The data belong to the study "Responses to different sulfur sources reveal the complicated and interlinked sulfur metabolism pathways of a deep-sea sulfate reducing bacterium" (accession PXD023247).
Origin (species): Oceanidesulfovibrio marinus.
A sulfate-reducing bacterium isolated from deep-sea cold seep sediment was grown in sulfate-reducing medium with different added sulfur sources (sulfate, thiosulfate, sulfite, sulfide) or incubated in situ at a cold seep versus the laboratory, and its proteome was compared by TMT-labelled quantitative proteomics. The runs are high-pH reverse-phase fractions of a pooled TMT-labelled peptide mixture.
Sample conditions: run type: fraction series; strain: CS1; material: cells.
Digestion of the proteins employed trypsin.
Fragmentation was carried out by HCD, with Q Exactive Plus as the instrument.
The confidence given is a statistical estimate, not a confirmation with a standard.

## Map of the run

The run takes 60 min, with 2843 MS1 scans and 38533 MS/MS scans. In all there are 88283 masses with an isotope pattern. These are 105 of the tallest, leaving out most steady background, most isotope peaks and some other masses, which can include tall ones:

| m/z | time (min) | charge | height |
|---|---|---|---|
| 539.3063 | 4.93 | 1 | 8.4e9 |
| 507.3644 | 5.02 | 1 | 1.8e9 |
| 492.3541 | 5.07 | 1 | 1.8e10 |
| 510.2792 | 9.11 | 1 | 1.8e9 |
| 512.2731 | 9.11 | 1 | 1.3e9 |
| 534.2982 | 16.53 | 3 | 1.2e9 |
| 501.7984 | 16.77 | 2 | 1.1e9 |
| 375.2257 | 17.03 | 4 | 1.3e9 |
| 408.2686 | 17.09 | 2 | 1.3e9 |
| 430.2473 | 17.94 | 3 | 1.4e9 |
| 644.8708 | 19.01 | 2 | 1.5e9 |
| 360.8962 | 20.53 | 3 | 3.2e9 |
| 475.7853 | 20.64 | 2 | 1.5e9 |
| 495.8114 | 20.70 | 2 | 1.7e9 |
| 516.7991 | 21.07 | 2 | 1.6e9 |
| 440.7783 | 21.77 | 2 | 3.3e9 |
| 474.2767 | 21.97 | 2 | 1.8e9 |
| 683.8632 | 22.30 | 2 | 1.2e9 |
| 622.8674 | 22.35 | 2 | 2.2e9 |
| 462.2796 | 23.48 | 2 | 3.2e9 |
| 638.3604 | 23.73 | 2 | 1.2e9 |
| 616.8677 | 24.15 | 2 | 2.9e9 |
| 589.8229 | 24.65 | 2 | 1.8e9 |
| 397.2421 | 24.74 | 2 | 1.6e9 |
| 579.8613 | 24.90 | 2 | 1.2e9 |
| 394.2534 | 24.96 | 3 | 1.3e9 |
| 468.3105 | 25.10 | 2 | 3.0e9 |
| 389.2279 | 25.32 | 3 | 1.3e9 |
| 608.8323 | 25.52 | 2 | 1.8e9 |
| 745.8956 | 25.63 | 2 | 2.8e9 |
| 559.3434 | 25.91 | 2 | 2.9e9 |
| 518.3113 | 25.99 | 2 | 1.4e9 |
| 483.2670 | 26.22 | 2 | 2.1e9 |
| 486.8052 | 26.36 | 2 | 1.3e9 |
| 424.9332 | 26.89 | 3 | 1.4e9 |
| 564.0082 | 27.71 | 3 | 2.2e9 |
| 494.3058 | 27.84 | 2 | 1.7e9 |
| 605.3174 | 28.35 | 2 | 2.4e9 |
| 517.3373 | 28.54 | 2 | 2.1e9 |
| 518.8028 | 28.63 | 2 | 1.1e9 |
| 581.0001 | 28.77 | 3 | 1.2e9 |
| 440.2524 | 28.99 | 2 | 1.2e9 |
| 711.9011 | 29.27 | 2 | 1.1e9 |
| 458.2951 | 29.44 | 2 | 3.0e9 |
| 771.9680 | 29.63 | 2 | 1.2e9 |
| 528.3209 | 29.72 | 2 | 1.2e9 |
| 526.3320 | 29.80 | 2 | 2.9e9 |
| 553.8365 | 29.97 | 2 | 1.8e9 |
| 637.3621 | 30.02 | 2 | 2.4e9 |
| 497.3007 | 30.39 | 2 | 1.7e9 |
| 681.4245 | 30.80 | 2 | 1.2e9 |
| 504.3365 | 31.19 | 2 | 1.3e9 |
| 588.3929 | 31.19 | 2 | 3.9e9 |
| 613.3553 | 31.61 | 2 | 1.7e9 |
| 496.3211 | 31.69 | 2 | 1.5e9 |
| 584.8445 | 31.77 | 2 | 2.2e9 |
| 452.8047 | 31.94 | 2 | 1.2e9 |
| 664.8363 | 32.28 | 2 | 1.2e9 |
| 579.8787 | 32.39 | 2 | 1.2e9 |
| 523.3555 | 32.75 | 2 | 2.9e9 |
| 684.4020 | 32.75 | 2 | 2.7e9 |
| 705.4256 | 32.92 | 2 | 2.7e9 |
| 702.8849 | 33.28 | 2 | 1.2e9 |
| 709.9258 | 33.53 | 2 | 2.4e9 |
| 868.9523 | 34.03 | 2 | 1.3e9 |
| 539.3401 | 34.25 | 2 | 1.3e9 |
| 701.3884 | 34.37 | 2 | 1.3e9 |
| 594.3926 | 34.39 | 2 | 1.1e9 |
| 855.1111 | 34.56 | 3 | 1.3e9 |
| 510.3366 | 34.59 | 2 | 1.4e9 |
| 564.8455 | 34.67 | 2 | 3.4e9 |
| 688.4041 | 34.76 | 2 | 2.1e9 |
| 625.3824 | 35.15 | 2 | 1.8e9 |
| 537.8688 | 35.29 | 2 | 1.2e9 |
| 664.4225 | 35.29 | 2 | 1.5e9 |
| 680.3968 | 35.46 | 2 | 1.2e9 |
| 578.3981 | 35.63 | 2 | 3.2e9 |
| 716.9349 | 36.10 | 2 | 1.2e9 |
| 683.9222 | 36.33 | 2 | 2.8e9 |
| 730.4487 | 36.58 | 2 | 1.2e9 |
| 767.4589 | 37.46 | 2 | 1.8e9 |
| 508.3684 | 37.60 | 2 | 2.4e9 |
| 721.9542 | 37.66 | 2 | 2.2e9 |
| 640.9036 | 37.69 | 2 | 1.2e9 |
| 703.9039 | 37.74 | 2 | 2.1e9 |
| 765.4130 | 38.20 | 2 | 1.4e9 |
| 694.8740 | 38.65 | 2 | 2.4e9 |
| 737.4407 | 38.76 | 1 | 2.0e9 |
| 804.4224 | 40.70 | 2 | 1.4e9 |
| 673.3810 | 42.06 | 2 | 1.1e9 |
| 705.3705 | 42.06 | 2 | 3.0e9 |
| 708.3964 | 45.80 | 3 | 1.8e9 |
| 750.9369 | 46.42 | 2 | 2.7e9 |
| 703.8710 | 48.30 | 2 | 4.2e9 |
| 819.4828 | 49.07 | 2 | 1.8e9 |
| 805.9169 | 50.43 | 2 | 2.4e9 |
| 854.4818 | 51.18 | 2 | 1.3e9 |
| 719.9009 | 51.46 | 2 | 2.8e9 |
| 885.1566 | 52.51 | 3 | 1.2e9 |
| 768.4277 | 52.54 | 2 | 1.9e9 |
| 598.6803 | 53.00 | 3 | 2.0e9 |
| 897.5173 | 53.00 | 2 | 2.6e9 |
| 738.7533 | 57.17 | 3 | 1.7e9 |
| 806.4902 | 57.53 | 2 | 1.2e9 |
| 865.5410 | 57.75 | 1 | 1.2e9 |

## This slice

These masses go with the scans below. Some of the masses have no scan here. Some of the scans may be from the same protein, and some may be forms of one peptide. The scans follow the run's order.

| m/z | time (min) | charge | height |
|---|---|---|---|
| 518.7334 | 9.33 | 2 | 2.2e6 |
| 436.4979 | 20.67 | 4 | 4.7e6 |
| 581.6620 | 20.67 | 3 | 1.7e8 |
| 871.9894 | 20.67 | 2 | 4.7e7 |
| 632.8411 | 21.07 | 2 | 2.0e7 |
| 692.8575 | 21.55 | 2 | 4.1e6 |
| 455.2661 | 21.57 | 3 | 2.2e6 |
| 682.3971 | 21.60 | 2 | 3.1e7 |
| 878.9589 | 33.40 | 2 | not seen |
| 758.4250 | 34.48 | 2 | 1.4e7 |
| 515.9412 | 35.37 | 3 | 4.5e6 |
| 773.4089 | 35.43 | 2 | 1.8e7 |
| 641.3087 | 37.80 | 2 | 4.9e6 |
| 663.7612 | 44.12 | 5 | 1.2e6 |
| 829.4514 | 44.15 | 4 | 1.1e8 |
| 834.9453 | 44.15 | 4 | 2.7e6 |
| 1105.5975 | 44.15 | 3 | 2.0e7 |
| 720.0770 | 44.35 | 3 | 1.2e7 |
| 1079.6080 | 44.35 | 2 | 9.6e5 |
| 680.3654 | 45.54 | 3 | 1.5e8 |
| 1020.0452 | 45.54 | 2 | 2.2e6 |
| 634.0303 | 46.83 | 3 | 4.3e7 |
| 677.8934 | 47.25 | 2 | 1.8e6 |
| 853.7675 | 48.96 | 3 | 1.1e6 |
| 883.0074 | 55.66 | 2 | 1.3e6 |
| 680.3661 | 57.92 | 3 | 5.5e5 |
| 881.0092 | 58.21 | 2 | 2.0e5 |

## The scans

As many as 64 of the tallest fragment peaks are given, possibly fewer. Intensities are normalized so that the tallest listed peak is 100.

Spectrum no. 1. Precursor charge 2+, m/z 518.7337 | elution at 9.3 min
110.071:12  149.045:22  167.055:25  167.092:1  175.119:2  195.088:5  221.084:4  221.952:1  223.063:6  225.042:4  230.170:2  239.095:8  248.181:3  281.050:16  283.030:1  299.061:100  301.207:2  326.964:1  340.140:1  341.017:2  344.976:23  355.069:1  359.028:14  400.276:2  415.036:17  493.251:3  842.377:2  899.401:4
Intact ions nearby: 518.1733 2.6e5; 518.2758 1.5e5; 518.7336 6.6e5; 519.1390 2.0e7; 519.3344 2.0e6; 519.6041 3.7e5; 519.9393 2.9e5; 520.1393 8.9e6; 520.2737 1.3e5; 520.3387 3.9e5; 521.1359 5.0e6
Peak labels:
- immonium H, 110.071
- a2, 167.092
- y1, 175.119
- b2, 195.088
- b3-H2O, 340.140
- y4, 493.251
- y7, 842.377
- y8, 899.401
Ranking:
1. HGYADFGNR - fairly high

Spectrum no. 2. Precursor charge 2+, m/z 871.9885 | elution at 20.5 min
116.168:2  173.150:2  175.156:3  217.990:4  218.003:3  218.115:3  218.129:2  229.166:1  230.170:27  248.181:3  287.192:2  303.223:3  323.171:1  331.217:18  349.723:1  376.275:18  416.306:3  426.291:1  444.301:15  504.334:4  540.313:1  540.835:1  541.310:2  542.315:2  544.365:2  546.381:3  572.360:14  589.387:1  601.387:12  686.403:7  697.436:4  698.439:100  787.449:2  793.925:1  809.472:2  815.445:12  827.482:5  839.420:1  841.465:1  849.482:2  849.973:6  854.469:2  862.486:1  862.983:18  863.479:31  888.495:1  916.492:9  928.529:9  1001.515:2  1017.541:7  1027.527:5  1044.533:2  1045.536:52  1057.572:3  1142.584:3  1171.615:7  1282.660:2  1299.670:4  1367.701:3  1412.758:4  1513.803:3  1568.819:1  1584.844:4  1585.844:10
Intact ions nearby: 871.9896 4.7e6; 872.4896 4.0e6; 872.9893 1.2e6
Peak labels:
- intact tag, 230.170
- a1, 303.223
- int PPQ, 323.171
- b1, 331.217
- y1, 376.275
- a2, 416.306
- b2-H2O, 426.291
- b2, 444.301
- y2, 504.334
- a3, 544.365
- b3, 572.360
- y3, 601.387
- b4, 686.403
- y4, 698.439
- a5, 787.449
- y5-H2O, 809.472
- b5, 815.445
- y5, 827.482
- parent-H2O²⁺, 862.983
- parent-NH3²⁺, 863.479
- a6, 888.495
- b6, 916.492
- y6, 928.529
- a7, 1017.541
- b7-H2O, 1027.527
- b7, 1045.536
- y7, 1057.572
- b8, 1142.584
- y8, 1171.615
- y9, 1299.670
- b10, 1367.701
- y10, 1412.758
Ranking:
1. (+229.16)-TLQNETEPPQK(+229.16) - high

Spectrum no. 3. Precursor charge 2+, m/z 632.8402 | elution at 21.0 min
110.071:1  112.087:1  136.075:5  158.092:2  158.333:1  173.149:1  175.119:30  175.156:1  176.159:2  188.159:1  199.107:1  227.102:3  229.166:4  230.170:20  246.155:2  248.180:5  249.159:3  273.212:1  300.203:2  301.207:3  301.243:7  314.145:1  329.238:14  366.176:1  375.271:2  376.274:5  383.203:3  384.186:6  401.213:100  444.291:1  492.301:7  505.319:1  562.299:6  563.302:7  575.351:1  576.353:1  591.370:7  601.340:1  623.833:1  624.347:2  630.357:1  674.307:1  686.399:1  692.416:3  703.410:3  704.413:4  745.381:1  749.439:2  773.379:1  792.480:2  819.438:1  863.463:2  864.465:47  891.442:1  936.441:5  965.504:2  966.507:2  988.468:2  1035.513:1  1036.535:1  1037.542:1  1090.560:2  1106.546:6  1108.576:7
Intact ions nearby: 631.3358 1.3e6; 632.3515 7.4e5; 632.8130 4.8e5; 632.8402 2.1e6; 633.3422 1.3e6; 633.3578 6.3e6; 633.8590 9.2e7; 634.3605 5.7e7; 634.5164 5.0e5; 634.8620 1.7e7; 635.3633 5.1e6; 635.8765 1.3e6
Peak labels:
- immonium R-NH3, 112.087
- immonium Y, 136.075
- y1-NH3, 158.092
- y1, 175.119
- int PE-CO, 199.107
- int PE, 227.102
- intact tag, 230.170
- a1, 301.243
- b1, 329.238
- y3-H2O, 383.203
- y3-NH3, 384.186
- y3, 401.213
- b2, 492.301
- b3, 591.370
- parent-H2O²⁺, 623.833
- y6, 674.307
- b4, 692.416
- b5, 749.439
- y7, 773.379
- b6, 864.465
- y8, 936.441
- b8, 1090.560
Ranking:
1. (+229.16)-VYVTGDPER - high

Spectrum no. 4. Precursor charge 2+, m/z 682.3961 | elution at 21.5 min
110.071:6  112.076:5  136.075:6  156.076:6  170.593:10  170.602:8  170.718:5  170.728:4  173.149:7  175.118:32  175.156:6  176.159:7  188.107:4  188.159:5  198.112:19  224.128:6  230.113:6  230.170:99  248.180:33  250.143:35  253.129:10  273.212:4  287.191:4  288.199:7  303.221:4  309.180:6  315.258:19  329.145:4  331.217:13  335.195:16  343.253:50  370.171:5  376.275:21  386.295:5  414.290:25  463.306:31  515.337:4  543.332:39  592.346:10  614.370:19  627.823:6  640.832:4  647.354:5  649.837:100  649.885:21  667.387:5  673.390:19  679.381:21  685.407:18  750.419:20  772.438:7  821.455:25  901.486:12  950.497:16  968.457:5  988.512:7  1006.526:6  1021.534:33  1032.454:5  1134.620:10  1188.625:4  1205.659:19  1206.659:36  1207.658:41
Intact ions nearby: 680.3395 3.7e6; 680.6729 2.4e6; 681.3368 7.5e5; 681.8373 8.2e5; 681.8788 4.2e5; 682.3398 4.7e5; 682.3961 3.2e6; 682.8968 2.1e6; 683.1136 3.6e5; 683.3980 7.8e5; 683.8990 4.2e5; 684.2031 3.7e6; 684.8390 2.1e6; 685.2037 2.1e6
Peak labels:
- int AAS, 230.113
- intact tag, 230.170
- a1, 315.258
- b1, 343.253
- y1, 376.275
- a2, 386.295
- b2, 414.290
- y2, 463.306
- a3, 515.337
- b3, 543.332
- y3, 592.346
- b4, 614.370
- parent-H2O²⁺, 673.390
- y4, 679.381
- b5, 685.407
- y5, 750.419
- b6, 772.438
- y6, 821.455
- b7, 901.486
- y7, 950.497
- b8, 988.512
- y8, 1021.534
Ranking:
1. (+229.16)-LAEAASESK(+229.16) - high

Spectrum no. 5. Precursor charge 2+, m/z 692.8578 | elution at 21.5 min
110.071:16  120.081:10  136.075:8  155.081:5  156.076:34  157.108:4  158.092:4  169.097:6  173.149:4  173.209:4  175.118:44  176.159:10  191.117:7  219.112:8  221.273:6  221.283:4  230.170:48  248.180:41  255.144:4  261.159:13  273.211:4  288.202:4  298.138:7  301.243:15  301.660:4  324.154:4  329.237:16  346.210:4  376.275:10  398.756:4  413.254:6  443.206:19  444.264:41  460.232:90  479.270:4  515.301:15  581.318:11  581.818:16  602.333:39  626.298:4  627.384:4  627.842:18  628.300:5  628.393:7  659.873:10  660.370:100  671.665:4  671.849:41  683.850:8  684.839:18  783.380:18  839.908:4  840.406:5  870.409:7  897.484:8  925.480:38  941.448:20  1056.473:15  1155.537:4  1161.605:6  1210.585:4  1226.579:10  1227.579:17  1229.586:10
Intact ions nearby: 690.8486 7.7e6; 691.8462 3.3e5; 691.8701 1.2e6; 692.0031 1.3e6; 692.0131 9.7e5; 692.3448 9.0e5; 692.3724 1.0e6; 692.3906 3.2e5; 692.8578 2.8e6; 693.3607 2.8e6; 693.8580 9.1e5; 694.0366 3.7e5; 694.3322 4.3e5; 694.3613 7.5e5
Peak labels:
- int PG, 155.081
- y1-H2O, 157.108
- y1-NH3, 158.092
- y1, 175.118
- intact tag, 230.170
- a1, 301.243
- int PPE, 324.154
- b1, 329.237
- y4-NH3, 443.206
- b2, 444.264
- y4, 460.232
- b3, 515.301
- b4, 602.333
- parent-H2O²⁺, 683.850
- y7, 783.380
- y8, 870.409
- a7, 897.484
- b7, 925.480
- y9, 941.448
- y10, 1056.473
- b10, 1210.585
Ranking:
1. (+229.16)-VDASPPEPGMR - high

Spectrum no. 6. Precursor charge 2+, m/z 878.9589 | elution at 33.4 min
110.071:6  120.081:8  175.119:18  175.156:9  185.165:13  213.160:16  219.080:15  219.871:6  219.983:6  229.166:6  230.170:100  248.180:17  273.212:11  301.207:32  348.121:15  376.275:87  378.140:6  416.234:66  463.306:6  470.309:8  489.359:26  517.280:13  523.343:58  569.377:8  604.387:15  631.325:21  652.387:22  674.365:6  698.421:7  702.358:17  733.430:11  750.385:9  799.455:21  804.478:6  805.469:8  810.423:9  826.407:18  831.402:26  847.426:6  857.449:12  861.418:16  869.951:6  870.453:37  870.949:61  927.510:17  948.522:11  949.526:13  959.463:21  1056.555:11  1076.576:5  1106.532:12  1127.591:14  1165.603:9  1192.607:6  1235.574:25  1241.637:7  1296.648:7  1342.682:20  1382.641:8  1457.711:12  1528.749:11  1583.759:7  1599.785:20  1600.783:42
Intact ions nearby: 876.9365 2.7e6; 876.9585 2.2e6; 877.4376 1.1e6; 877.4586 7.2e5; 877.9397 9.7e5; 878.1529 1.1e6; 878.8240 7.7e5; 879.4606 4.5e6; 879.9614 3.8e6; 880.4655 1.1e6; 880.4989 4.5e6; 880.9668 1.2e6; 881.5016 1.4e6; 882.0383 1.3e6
Peak labels:
- immonium F, 120.081
- intact tag, 230.170
- a1, 273.212
- b1, 301.207
- y1, 376.275
- y2, 523.343
- y3, 652.387
- y4, 799.455
- parent-NH3²⁺, 870.453
- parent-NH3²⁺ isotope, 870.949
- y5, 927.510
- y6, 1056.555
- y7, 1127.591
- y8, 1241.637
- y9, 1342.682
Ranking:
1. (+229.16)-ANTNAEQFEFK(+229.16) - fairly high

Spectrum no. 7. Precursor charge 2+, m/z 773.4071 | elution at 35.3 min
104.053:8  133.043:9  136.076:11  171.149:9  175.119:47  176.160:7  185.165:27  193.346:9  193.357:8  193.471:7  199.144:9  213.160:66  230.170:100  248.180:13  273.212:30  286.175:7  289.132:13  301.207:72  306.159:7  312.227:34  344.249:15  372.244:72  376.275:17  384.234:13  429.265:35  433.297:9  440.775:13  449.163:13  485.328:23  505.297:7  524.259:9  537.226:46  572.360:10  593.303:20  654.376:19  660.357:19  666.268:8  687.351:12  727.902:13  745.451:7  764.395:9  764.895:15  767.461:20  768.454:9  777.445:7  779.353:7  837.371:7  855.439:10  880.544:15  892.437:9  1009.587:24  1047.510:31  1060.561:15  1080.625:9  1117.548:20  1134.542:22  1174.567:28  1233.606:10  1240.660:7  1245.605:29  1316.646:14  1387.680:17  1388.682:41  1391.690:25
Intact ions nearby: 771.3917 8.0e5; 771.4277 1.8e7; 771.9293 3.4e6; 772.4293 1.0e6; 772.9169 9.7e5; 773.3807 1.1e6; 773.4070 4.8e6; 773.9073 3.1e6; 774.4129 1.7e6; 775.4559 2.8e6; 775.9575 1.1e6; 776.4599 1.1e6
Peak labels:
- immonium M, 104.053
- immonium C(cam), 133.043
- y1, 175.119
- intact tag, 230.170
- a1, 273.212
- y2-NH3, 289.132
- b1, 301.207
- y2, 306.159
- a2, 344.249
- b2, 372.244
- b3, 429.265
- y3-NH3, 449.163
- y4, 537.226
- b5, 654.376
- y5, 666.268
- parent-H2O²⁺, 764.395
- parent-NH3²⁺, 764.895
- b6, 767.461
- y6, 779.353
- b7, 880.544
- y7, 892.437
- b8, 1009.587
- b9, 1080.625
- y9, 1117.548
- y10, 1174.567
- b10, 1240.660
- y11, 1245.605
Ranking:
1. (+229.16)-AAGPQLLEAC(+57.02)MR - high

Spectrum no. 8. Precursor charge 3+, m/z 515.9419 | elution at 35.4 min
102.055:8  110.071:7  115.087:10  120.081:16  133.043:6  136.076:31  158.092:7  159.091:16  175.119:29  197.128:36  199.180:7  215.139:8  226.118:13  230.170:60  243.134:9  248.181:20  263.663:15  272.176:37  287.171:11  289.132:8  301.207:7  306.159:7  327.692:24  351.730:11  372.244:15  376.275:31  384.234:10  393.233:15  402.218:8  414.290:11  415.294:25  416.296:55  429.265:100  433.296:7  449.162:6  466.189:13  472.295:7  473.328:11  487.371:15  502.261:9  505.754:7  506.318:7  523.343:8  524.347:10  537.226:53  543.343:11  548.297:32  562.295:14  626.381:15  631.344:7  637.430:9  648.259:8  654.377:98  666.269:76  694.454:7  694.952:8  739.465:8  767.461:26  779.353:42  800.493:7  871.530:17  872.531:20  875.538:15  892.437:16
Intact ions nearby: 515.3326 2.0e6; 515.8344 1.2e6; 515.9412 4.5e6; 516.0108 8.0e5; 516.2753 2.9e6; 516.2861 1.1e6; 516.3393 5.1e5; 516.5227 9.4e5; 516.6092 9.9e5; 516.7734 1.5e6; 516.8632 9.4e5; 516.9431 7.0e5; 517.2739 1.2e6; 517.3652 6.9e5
The same neutral mass as scan 7, in a different charge state and at about the same time. Recurring here: scan 7's b5, b6, y1, y2, y4, y5, y6 and y7.
Peak labels:
- immonium E, 102.055
- immonium C(cam), 133.043
- y1-NH3, 158.092
- y1, 175.119
- int LE-CO, 215.139
- int PQ, 226.118
- intact tag, 230.170
- int LE, 243.134
- y2-NH3, 289.132
- b1, 301.207
- y2, 306.159
- b2, 372.244
- b3, 429.265
- y3-NH3, 449.162
- y3, 466.189
- y4, 537.226
- a5, 626.381
- y5-H2O, 648.259
- b5, 654.377
- y5, 666.269
- a6, 739.465
- b6, 767.461
- y6, 779.353
- y7, 892.437
Ranking:
1. (+229.16)-AAGPQLLEAC(+57.02)MR - high

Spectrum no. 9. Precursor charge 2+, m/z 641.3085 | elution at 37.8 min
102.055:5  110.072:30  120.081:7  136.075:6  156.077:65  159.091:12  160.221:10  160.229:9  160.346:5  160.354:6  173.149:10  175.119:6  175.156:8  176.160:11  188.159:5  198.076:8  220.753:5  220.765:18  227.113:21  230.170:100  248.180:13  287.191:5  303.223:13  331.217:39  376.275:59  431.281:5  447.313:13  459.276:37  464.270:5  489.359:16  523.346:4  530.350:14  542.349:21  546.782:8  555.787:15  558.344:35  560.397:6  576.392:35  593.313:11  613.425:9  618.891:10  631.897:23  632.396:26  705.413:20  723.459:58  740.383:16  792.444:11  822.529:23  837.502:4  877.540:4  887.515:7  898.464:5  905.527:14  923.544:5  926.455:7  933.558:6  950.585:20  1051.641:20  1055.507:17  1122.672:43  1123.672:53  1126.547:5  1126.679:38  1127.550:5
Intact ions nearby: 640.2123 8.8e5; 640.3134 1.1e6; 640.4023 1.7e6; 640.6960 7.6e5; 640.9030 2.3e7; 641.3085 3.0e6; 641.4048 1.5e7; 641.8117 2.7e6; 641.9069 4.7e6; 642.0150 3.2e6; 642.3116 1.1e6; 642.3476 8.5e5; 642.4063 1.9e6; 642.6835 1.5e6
Peak labels:
- immonium E, 102.055
- immonium H, 110.072
- immonium F, 120.081
- immonium Y, 136.075
- y1, 156.077
- immonium W, 159.091
- y2, 227.113
- intact tag, 230.170
- b2, 464.270
- b3, 593.313
- b4, 740.383
- a5, 898.464
- b5, 926.455
- b6, 1055.507
- b7, 1126.547
- b7 isotope, 1127.550
Ranking:
1. (+229.16)-YAEFWEAH - high

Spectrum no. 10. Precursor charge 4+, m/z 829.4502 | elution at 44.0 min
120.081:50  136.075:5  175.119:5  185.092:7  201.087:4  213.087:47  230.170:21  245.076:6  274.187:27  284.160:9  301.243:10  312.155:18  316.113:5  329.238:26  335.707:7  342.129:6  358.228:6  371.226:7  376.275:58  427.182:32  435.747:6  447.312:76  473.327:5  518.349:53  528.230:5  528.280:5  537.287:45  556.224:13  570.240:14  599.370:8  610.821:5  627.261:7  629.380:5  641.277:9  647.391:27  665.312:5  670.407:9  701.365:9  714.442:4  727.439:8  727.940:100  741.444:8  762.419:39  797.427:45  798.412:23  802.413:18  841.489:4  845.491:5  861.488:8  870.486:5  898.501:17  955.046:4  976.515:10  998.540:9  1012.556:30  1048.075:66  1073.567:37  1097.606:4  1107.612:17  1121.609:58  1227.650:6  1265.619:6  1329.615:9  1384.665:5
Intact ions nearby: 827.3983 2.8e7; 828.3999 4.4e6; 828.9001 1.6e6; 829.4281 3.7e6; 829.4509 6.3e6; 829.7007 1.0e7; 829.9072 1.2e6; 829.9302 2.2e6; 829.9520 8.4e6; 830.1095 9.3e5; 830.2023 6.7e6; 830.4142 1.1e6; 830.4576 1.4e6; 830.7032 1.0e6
Peak labels:
- immonium F, 120.081
- int PD-CO, 185.092
- int AE, 201.087
- int PD, 213.087
- intact tag, 230.170
- int ED, 245.076
- int PDV, 312.155
- int DEA, 316.113
- int PED, 342.129
- b1, 358.228
- y1, 376.275
- int PDVD, 427.182
- y2, 447.312
- y3, 518.349
- y8-H2O²⁺, 528.280
- y8²⁺, 537.287
- int PDVDE, 556.224
- int PEDLD, 570.240
- b3, 599.370
- y9²⁺, 610.821
- int PDVDEA, 627.261
- y4-H2O, 629.380
- int PEDLDA, 641.277
- y4, 647.391
- b4, 670.407
- b9²⁺, 727.940
- b5, 741.444
- y5, 762.419
- y6, 861.488
- b6, 870.486
- b12²⁺, 898.501
- b13²⁺, 955.046
- y7, 976.515
- b7, 998.540
- b14²⁺, 1012.556
- b15²⁺, 1048.075
- y8, 1073.567
- b8, 1097.606
- b16²⁺, 1121.609
- b18²⁺, 1227.650
Ranking:
1. (+229.16)-QLQAAEQVK(+229.16)PEDLDAFPDVDEAAK(+229.16) - high

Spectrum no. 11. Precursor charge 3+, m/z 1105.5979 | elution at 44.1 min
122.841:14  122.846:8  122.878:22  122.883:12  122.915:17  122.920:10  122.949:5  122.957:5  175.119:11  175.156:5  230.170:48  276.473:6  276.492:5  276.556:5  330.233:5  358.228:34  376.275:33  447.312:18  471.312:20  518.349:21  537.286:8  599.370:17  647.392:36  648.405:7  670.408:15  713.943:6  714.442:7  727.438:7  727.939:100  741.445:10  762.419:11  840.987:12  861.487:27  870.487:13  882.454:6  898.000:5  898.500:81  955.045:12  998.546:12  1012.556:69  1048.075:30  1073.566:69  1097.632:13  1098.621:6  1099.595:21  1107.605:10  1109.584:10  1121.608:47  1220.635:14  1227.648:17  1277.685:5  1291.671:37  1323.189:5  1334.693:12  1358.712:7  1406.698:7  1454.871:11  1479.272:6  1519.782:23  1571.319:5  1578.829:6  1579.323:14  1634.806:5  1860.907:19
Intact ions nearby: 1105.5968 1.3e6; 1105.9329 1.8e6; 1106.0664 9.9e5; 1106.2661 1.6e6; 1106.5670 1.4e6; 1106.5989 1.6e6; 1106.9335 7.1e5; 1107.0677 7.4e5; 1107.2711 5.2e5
The same neutral mass as scan 10, in a different charge state and at about the same time. Shared peaks include that scan's y1, y2, y3, y4, y5, y6, y8 and y8²⁺.
Peak labels:
- intact tag, 230.170
- a1, 330.233
- b1, 358.228
- y1, 376.275
- y2, 447.312
- b2, 471.312
- y3, 518.349
- y8²⁺, 537.286
- b3, 599.370
- y4, 647.392
- b4, 670.408
- b9²⁺, 727.939
- b5, 741.445
- y5, 762.419
- b11²⁺, 840.987
- y6, 861.487
- b6, 870.487
- b12²⁺, 898.500
- b13²⁺, 955.045
- b7, 998.546
- b14²⁺, 1012.556
- b15²⁺, 1048.075
- y8, 1073.566
- parent-H2O³⁺, 1099.595
- y16²⁺, 1109.584
- b16²⁺, 1121.608
- y9, 1220.635
- b18²⁺, 1227.648
- y10, 1291.671
- y20²⁺, 1323.189
- b20²⁺, 1334.693
- y21²⁺, 1358.712
- y11, 1406.698
- b9, 1454.871
- y23²⁺, 1479.272
- y12, 1519.782
- y13, 1634.806
- y15, 1860.907
Ranking:
1. (+229.16)-QLQAAEQVK(+229.16)PEDLDAFPDVDEAAK(+229.16) - high

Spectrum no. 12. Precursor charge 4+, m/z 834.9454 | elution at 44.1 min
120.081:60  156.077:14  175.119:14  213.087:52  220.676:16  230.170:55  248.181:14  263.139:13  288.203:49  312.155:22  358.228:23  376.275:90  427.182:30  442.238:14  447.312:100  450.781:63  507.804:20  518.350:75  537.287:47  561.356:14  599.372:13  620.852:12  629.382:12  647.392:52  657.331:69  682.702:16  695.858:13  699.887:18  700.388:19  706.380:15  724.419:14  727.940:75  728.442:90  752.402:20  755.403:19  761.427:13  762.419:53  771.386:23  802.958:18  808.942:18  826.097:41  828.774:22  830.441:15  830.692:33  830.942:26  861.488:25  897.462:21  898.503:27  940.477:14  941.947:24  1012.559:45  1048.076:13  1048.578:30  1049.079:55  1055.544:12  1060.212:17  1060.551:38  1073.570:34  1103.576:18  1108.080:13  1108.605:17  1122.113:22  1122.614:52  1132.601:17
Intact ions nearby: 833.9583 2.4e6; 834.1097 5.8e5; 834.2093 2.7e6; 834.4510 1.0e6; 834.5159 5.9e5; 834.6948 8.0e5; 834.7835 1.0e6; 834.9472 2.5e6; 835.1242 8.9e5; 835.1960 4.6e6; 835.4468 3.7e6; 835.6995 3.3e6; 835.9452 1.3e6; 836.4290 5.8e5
Peak labels: -
Ranking: unassigned

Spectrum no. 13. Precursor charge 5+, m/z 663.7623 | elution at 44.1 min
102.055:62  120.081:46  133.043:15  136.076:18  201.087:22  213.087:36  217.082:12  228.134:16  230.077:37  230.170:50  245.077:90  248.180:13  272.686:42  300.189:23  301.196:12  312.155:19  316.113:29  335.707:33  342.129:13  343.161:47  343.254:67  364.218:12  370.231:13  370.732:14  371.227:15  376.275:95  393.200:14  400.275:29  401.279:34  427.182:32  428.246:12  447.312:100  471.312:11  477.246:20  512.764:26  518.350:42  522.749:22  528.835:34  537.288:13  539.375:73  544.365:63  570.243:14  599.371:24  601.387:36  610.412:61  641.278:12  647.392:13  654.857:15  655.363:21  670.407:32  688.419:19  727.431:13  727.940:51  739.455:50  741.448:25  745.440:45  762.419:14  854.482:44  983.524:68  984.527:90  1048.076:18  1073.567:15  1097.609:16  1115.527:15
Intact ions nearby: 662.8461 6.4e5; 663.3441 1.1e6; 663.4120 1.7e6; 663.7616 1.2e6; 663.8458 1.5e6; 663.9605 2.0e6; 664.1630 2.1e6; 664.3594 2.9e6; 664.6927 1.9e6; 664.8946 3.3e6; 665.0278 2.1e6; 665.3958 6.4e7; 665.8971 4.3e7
The same neutral mass as scan 11, in a different charge state and at about the same time. Shared peaks include that scan's b15²⁺, y1, y2, y3, y4, y5, y8 and y8²⁺.
Peak labels:
- immonium E, 102.055
- immonium F, 120.081
- intact tag, 230.170
- int PDV, 312.155
- int DEA, 316.113
- int PED, 342.129
- y1, 376.275
- int PDVD, 427.182
- y2, 447.312
- b2, 471.312
- y3, 518.350
- y8²⁺, 537.288
- int PEDLD, 570.243
- b3, 599.371
- int PEDLDA, 641.278
- y4, 647.392
- b4, 670.407
- b9²⁺, 727.940
- b5, 741.448
- y5, 762.419
- b15²⁺, 1048.076
- y8, 1073.567
- b8, 1097.609
Ranking:
1. (+229.16)-QLQAAEQVK(+229.16)PEDLDAFPDVDEAAK(+229.16) - high

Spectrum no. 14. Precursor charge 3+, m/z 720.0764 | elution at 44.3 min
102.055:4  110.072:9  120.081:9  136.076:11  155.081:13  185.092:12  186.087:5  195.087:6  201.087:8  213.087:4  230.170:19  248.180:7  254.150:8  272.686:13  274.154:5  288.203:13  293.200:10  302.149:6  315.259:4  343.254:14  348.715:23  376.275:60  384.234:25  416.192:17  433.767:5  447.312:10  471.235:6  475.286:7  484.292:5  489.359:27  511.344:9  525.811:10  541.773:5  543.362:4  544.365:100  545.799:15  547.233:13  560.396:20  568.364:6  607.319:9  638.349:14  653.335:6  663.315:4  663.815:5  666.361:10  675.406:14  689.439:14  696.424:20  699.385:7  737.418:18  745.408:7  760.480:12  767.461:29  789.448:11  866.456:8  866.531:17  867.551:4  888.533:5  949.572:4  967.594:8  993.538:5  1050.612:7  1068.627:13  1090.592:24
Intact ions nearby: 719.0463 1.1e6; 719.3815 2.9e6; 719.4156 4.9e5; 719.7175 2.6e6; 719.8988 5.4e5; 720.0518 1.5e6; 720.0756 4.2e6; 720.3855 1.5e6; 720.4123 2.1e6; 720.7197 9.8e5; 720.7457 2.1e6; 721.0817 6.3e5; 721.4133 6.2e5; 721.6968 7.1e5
Peak labels:
- immonium F, 120.081
- int PG, 155.081
- int GQ, 186.087
- intact tag, 230.170
- y3²⁺, 272.686
- int PGF, 302.149
- a1, 315.259
- b1, 343.254
- y1, 376.275
- int PGFN, 416.192
- y2, 447.312
- b3, 511.344
- y3, 544.365
- y8²⁺, 545.799
- int PGFNM, 547.233
- b4, 568.364
- y4, 675.406
- b5, 696.424
- b6, 767.461
- y5, 789.448
- b7, 866.531
- b8-H2O, 949.572
- y7, 993.538
- b9-H2O, 1050.612
- b9, 1068.627
- y8, 1090.592
Ranking:
1. (+229.16)-LPAGQAVTTPGFNMPAK(+229.16) - high

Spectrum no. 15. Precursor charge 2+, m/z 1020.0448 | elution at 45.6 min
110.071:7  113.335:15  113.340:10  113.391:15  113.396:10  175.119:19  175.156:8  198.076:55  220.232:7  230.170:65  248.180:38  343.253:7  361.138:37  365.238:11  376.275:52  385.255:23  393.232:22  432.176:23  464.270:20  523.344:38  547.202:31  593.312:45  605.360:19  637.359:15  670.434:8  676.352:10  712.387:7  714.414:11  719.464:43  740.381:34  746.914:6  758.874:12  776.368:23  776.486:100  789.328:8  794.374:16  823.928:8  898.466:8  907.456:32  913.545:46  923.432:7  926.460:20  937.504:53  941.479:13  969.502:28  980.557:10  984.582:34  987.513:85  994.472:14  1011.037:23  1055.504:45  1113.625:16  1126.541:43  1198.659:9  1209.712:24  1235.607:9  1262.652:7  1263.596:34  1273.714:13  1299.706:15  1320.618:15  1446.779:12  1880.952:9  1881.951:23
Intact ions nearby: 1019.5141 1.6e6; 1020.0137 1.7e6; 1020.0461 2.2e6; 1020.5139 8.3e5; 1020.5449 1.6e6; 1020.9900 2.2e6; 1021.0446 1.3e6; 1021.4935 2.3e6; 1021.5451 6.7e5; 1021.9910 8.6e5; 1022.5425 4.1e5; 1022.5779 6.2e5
Compared with scan 9, the neutral mass is about 757.47 Da heavier. Shared peaks include that scan's b2, b3, b4, b5, b6 and b7. Moved by the same mass: that scan's y1 to 913.545 (y6 here), y2 to 984.582 (y7 here).
Peak labels:
- immonium H, 110.071
- intact tag, 230.170
- a1, 365.238
- y1, 376.275
- b1, 393.232
- b2, 464.270
- y2, 523.344
- b3, 593.312
- a4, 712.387
- y4, 719.464
- b4, 740.381
- b11²⁺, 758.874
- y5, 776.486
- y12²⁺, 823.928
- a5, 898.466
- y6, 913.545
- b5, 926.460
- y7, 984.582
- parent-H2O²⁺, 1011.037
- b6, 1055.504
- y8, 1113.625
- b7, 1126.541
- a8, 1235.607
- b8, 1263.596
- y9, 1299.706
- b9, 1320.618
- y10, 1446.779
Ranking:
1. (+229.16)-YAEFWEAHGPVFK(+229.16) - high

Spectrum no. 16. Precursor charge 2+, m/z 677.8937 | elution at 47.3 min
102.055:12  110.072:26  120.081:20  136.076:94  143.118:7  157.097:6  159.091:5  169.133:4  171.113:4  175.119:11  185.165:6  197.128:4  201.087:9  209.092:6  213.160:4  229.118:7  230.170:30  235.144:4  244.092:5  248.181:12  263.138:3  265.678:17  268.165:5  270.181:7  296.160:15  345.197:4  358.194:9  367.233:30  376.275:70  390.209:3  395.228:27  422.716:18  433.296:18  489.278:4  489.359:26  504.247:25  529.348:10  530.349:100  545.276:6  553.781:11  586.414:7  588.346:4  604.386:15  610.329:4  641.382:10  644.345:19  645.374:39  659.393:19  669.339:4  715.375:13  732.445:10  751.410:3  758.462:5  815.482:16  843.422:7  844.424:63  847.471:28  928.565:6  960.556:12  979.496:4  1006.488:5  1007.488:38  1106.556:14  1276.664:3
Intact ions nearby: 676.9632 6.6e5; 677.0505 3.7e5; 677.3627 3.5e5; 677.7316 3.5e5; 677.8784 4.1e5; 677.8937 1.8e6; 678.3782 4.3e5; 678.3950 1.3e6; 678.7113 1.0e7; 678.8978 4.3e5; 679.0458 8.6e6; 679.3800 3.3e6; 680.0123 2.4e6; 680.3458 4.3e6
Peak labels: -
Ranking: no reliable match
Part of the spectrum fits: (+229.16)-DEAVAEYVLGVEPGK(+229.16), 3+, precursor 678.71. Ions: y1 376.275, y2 433.296, y3 530.349, b3 545.276, b4 644.345, y4 659.393, y5 758.462, y6 815.482, b6 844.424, y7 928.565, b7 1007.488, b8 1106.556, b10 1276.664

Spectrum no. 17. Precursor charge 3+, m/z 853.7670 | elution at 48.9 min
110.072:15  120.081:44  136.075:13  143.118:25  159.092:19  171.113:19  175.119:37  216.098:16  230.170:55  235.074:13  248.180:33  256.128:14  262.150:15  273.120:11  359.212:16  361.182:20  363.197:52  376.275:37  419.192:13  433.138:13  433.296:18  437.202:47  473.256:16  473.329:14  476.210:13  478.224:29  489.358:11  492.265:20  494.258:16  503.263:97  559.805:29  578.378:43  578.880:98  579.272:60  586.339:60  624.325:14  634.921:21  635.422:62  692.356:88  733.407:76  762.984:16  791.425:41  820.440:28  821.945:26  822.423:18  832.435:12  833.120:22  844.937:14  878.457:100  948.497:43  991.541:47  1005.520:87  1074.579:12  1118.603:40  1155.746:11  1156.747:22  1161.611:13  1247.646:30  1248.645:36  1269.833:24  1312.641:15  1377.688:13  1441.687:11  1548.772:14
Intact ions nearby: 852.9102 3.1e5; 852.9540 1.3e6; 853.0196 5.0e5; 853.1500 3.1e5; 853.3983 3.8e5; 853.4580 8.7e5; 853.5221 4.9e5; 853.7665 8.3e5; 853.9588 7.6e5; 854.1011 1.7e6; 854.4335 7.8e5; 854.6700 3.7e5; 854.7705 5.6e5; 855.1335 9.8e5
Peak labels:
- immonium F, 120.081
- int GI-CO, 143.118
- int GI, 171.113
- y1, 175.119
- int SQ, 216.098
- intact tag, 230.170
- int SM(+15.99), 235.074
- y2, 262.150
- int SQG, 273.120
- y3, 363.197
- b2, 473.256
- y4, 478.224
- y5, 579.272
- b3, 586.339
- y6, 692.356
- b4, 733.407
- y7, 791.425
- b5, 820.440
- parent-CH4SO³⁺, 832.435
- y8, 878.457
- b6, 948.497
- y9, 991.541
- b7, 1005.520
- y10-CH4SO, 1074.579
- b8, 1118.603
- y11-CH4SO, 1161.611
- b9, 1247.646
- y12-CH4SO, 1248.645
- y12, 1312.641
- y13-CH4SO, 1377.688
- y13, 1441.687
Ranking:
1. (+229.16)-DQLFSQGIESSM(+15.99)LSVLTDTSR - high

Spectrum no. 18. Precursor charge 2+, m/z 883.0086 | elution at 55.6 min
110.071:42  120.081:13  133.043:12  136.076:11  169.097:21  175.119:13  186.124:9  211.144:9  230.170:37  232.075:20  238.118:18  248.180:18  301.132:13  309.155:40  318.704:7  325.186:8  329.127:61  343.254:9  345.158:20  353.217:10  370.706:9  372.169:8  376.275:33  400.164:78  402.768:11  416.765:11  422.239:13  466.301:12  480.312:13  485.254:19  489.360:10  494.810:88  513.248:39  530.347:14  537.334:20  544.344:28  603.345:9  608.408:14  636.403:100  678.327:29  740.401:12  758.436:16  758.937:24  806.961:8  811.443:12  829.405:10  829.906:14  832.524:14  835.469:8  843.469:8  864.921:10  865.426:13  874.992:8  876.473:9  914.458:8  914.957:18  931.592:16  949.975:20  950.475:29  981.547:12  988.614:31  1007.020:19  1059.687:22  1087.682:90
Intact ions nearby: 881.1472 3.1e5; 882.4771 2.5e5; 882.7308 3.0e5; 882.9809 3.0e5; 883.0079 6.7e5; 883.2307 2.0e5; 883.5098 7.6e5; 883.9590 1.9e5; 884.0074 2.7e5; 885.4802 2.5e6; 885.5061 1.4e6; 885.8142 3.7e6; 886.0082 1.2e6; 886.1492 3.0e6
Peak labels:
- immonium H, 110.071
- immonium F, 120.081
- immonium C(cam), 133.043
- intact tag, 230.170
- int GVPA, 325.186
- int PAC(+57.02), 329.127
- b1, 343.254
- int C(+57.02)AL, 345.158
- int GVPV, 353.217
- int PAC(+57.02)A, 400.164
- b7²⁺, 466.301
- b2, 480.312
- b8²⁺, 494.810
- int PAC(+57.02)AL, 513.248
- b3, 537.334
- b9²⁺, 544.344
- a4, 608.408
- b4, 636.403
- y6, 678.327
- b6, 832.524
- b7, 931.592
- b8, 988.614
- a9, 1059.687
- b9, 1087.682
Ranking:
1. (+229.16)-LHGVPVVGVPAC(+57.02)ALF - high

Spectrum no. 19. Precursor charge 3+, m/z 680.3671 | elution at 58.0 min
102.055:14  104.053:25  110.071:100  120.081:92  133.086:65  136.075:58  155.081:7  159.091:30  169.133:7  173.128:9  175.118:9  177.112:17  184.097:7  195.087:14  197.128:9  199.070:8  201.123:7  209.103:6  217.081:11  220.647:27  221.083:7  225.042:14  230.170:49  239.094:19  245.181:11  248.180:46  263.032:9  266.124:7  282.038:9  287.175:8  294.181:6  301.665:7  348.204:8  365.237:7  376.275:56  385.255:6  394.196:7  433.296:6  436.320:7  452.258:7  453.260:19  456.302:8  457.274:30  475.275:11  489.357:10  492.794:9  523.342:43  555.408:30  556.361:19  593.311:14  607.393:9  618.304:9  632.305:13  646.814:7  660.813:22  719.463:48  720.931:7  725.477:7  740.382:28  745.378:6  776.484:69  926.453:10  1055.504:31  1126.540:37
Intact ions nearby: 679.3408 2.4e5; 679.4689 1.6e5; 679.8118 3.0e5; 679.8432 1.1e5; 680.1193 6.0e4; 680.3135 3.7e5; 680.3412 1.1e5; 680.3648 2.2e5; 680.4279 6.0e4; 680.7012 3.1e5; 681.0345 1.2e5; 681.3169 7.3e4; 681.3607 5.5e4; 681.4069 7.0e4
The same neutral mass as scan 15, in a different charge state, but 12 min later. Recurring here: scan 15's b4, b5, b6, b7, y1, y2, y4 and y5.
Peak labels:
- immonium E, 102.055
- immonium H, 110.071
- immonium F, 120.081
- immonium Y, 136.075
- int GP, 155.081
- immonium W, 159.091
- int PV-CO, 169.133
- int HG, 195.087
- int PV, 197.128
- int AH, 209.103
- intact tag, 230.170
- int AHG, 266.124
- a1, 365.237
- y1, 376.275
- y6²⁺, 457.274
- y7²⁺, 492.794
- y2, 523.342
- b3, 593.311
- b8²⁺, 632.305
- b9²⁺, 660.813
- y4, 719.463
- b4, 740.382
- y5, 776.484
- b5, 926.453
- b6, 1055.504
- b7, 1126.540
Ranking:
1. (+229.16)-YAEFWEAHGPVFK(+229.16) - high

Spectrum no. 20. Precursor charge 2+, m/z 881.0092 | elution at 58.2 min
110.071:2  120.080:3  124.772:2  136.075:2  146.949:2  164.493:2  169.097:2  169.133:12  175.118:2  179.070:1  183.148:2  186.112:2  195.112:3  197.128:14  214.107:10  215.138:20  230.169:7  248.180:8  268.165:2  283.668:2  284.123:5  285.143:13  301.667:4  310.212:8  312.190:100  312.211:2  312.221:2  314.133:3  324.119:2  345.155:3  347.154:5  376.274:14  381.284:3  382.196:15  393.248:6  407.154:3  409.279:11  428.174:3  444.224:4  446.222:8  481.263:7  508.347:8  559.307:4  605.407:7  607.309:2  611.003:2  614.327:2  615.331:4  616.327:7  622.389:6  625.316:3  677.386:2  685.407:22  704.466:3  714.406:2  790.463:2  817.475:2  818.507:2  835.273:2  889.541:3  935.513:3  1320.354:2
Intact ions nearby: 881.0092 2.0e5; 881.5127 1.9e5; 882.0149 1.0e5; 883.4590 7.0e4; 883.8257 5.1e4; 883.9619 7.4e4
Peak labels: -
Ranking: unassigned

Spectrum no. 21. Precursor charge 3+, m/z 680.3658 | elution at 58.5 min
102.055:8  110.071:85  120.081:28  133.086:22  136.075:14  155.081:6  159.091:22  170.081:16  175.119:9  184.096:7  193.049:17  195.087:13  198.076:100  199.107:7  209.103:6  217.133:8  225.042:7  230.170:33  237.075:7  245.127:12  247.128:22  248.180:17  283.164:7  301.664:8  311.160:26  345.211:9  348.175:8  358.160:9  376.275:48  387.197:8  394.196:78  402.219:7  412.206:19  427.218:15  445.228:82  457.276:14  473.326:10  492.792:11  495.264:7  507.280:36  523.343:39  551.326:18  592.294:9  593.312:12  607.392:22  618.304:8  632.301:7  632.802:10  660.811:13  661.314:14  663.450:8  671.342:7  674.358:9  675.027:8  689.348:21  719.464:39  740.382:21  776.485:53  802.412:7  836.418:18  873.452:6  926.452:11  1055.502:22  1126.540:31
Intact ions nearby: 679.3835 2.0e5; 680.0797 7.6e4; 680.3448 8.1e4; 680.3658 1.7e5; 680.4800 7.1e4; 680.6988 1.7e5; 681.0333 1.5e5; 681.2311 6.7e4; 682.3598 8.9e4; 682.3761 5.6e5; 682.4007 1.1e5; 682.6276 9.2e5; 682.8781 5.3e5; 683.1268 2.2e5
The same neutral mass as scan 15, in a different charge state, but 13 min later. Shared peaks include that scan's b4, b5, b6, b7, y1, y2, y4 and y5.
Peak labels:
- immonium E, 102.055
- immonium H, 110.071
- immonium F, 120.081
- immonium Y, 136.075
- immonium W, 159.091
- intact tag, 230.170
- y1, 376.275
- y6²⁺, 457.276
- y7²⁺, 492.792
- y2, 523.343
- b3, 593.312
- b8²⁺, 632.301
- b8²⁺ isotope, 632.802
- b9²⁺, 660.811
- b9²⁺ isotope, 661.314
- parent-H2O³⁺, 674.358
- y4, 719.464
- b4, 740.382
- y5, 776.485
- b5, 926.452
- b6, 1055.502
- b7, 1126.540
Ranking:
1. (+229.16)-YAEFWEAHGPVFK(+229.16) - high

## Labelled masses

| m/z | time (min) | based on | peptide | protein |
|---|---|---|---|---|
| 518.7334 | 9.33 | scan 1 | HGYADFGNR | htpG |
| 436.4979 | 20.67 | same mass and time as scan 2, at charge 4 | (+229.16)-TLQNETEPPQK(+229.16) | htpG |
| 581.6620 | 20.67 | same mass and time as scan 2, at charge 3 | (+229.16)-TLQNETEPPQK(+229.16) | htpG |
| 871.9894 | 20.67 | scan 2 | (+229.16)-TLQNETEPPQK(+229.16) | htpG |
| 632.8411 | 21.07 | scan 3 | (+229.16)-VYVTGDPER | Trehalose-binding protein (A0A6P1ZE86) |
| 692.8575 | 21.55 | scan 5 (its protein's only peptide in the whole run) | (+229.16)-VDASPPEPGMR | DUF342 domain-containing protein (A0ABX6NFN3) (rests on one peptide) |
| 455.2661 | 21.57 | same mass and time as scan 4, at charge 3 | (+229.16)-LAEAASESK(+229.16) | htpG |
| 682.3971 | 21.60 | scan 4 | (+229.16)-LAEAASESK(+229.16) | htpG |
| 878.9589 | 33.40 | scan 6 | (+229.16)-ANTNAEQFEFK(+229.16) | htpG |
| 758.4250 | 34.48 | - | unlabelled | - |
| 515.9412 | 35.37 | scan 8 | (+229.16)-AAGPQLLEAC(+57.02)MR | O-acetyl-ADP-ribose deacetylase (A0A6P1ZK56) |
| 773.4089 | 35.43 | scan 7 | (+229.16)-AAGPQLLEAC(+57.02)MR | O-acetyl-ADP-ribose deacetylase (A0A6P1ZK56) |
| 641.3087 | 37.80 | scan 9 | (+229.16)-YAEFWEAH | htpG |
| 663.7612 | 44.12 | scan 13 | (+229.16)-QLQAAEQVK(+229.16)PEDLDAFPDVDEAAK(+229.16) | htpG |
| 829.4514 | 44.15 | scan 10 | (+229.16)-QLQAAEQVK(+229.16)PEDLDAFPDVDEAAK(+229.16) | htpG |
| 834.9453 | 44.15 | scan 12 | unlabelled | - |
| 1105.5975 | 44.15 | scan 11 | (+229.16)-QLQAAEQVK(+229.16)PEDLDAFPDVDEAAK(+229.16) | htpG |
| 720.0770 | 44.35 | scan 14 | (+229.16)-LPAGQAVTTPGFNMPAK(+229.16) | O-acetyl-ADP-ribose deacetylase (A0A6P1ZK56) |
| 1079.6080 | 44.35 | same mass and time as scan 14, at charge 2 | (+229.16)-LPAGQAVTTPGFNMPAK(+229.16) | O-acetyl-ADP-ribose deacetylase (A0A6P1ZK56) |
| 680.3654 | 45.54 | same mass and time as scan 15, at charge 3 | (+229.16)-YAEFWEAHGPVFK(+229.16) | htpG |
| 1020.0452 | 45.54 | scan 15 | (+229.16)-YAEFWEAHGPVFK(+229.16) | htpG |
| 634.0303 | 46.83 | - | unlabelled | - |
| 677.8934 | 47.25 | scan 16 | unlabelled | - |
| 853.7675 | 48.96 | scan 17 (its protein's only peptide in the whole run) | (+229.16)-DQLFSQGIESSM(+15.99)LSVLTDTSR | DUF2795 domain-containing protein (A0A6P1ZFT9) (rests on one peptide) |
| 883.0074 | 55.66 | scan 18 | (+229.16)-LHGVPVVGVPAC(+57.02)ALF | Trehalose-binding protein (A0A6P1ZE86) |
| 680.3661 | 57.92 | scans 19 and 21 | (+229.16)-YAEFWEAHGPVFK(+229.16) | htpG |
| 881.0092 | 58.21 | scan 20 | unlabelled | - |

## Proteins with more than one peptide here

- Scans 1, 2, 4, 6, 9, 10, 11, 13, 15, 19 and 21: 7 peptides of Chaperone protein HtpG (htpG, A0ABX6NKX9). These scans cover residues 2-12, 111-119, 372-393, 479-502 and 564-574 of its 646 residues.
- Scans 3 and 18: 2 peptides of Trehalose-binding protein (DQK91_15085, A0A6P1ZE86). These scans cover residues 262-270 and 495-509 of its 557 residues.
- Scans 7, 8 and 14: 2 peptides of O-acetyl-ADP-ribose deacetylase (DQK91_06985, A0A6P1ZK56). These scans cover residues 49-60 and 68-84 of its 190 residues.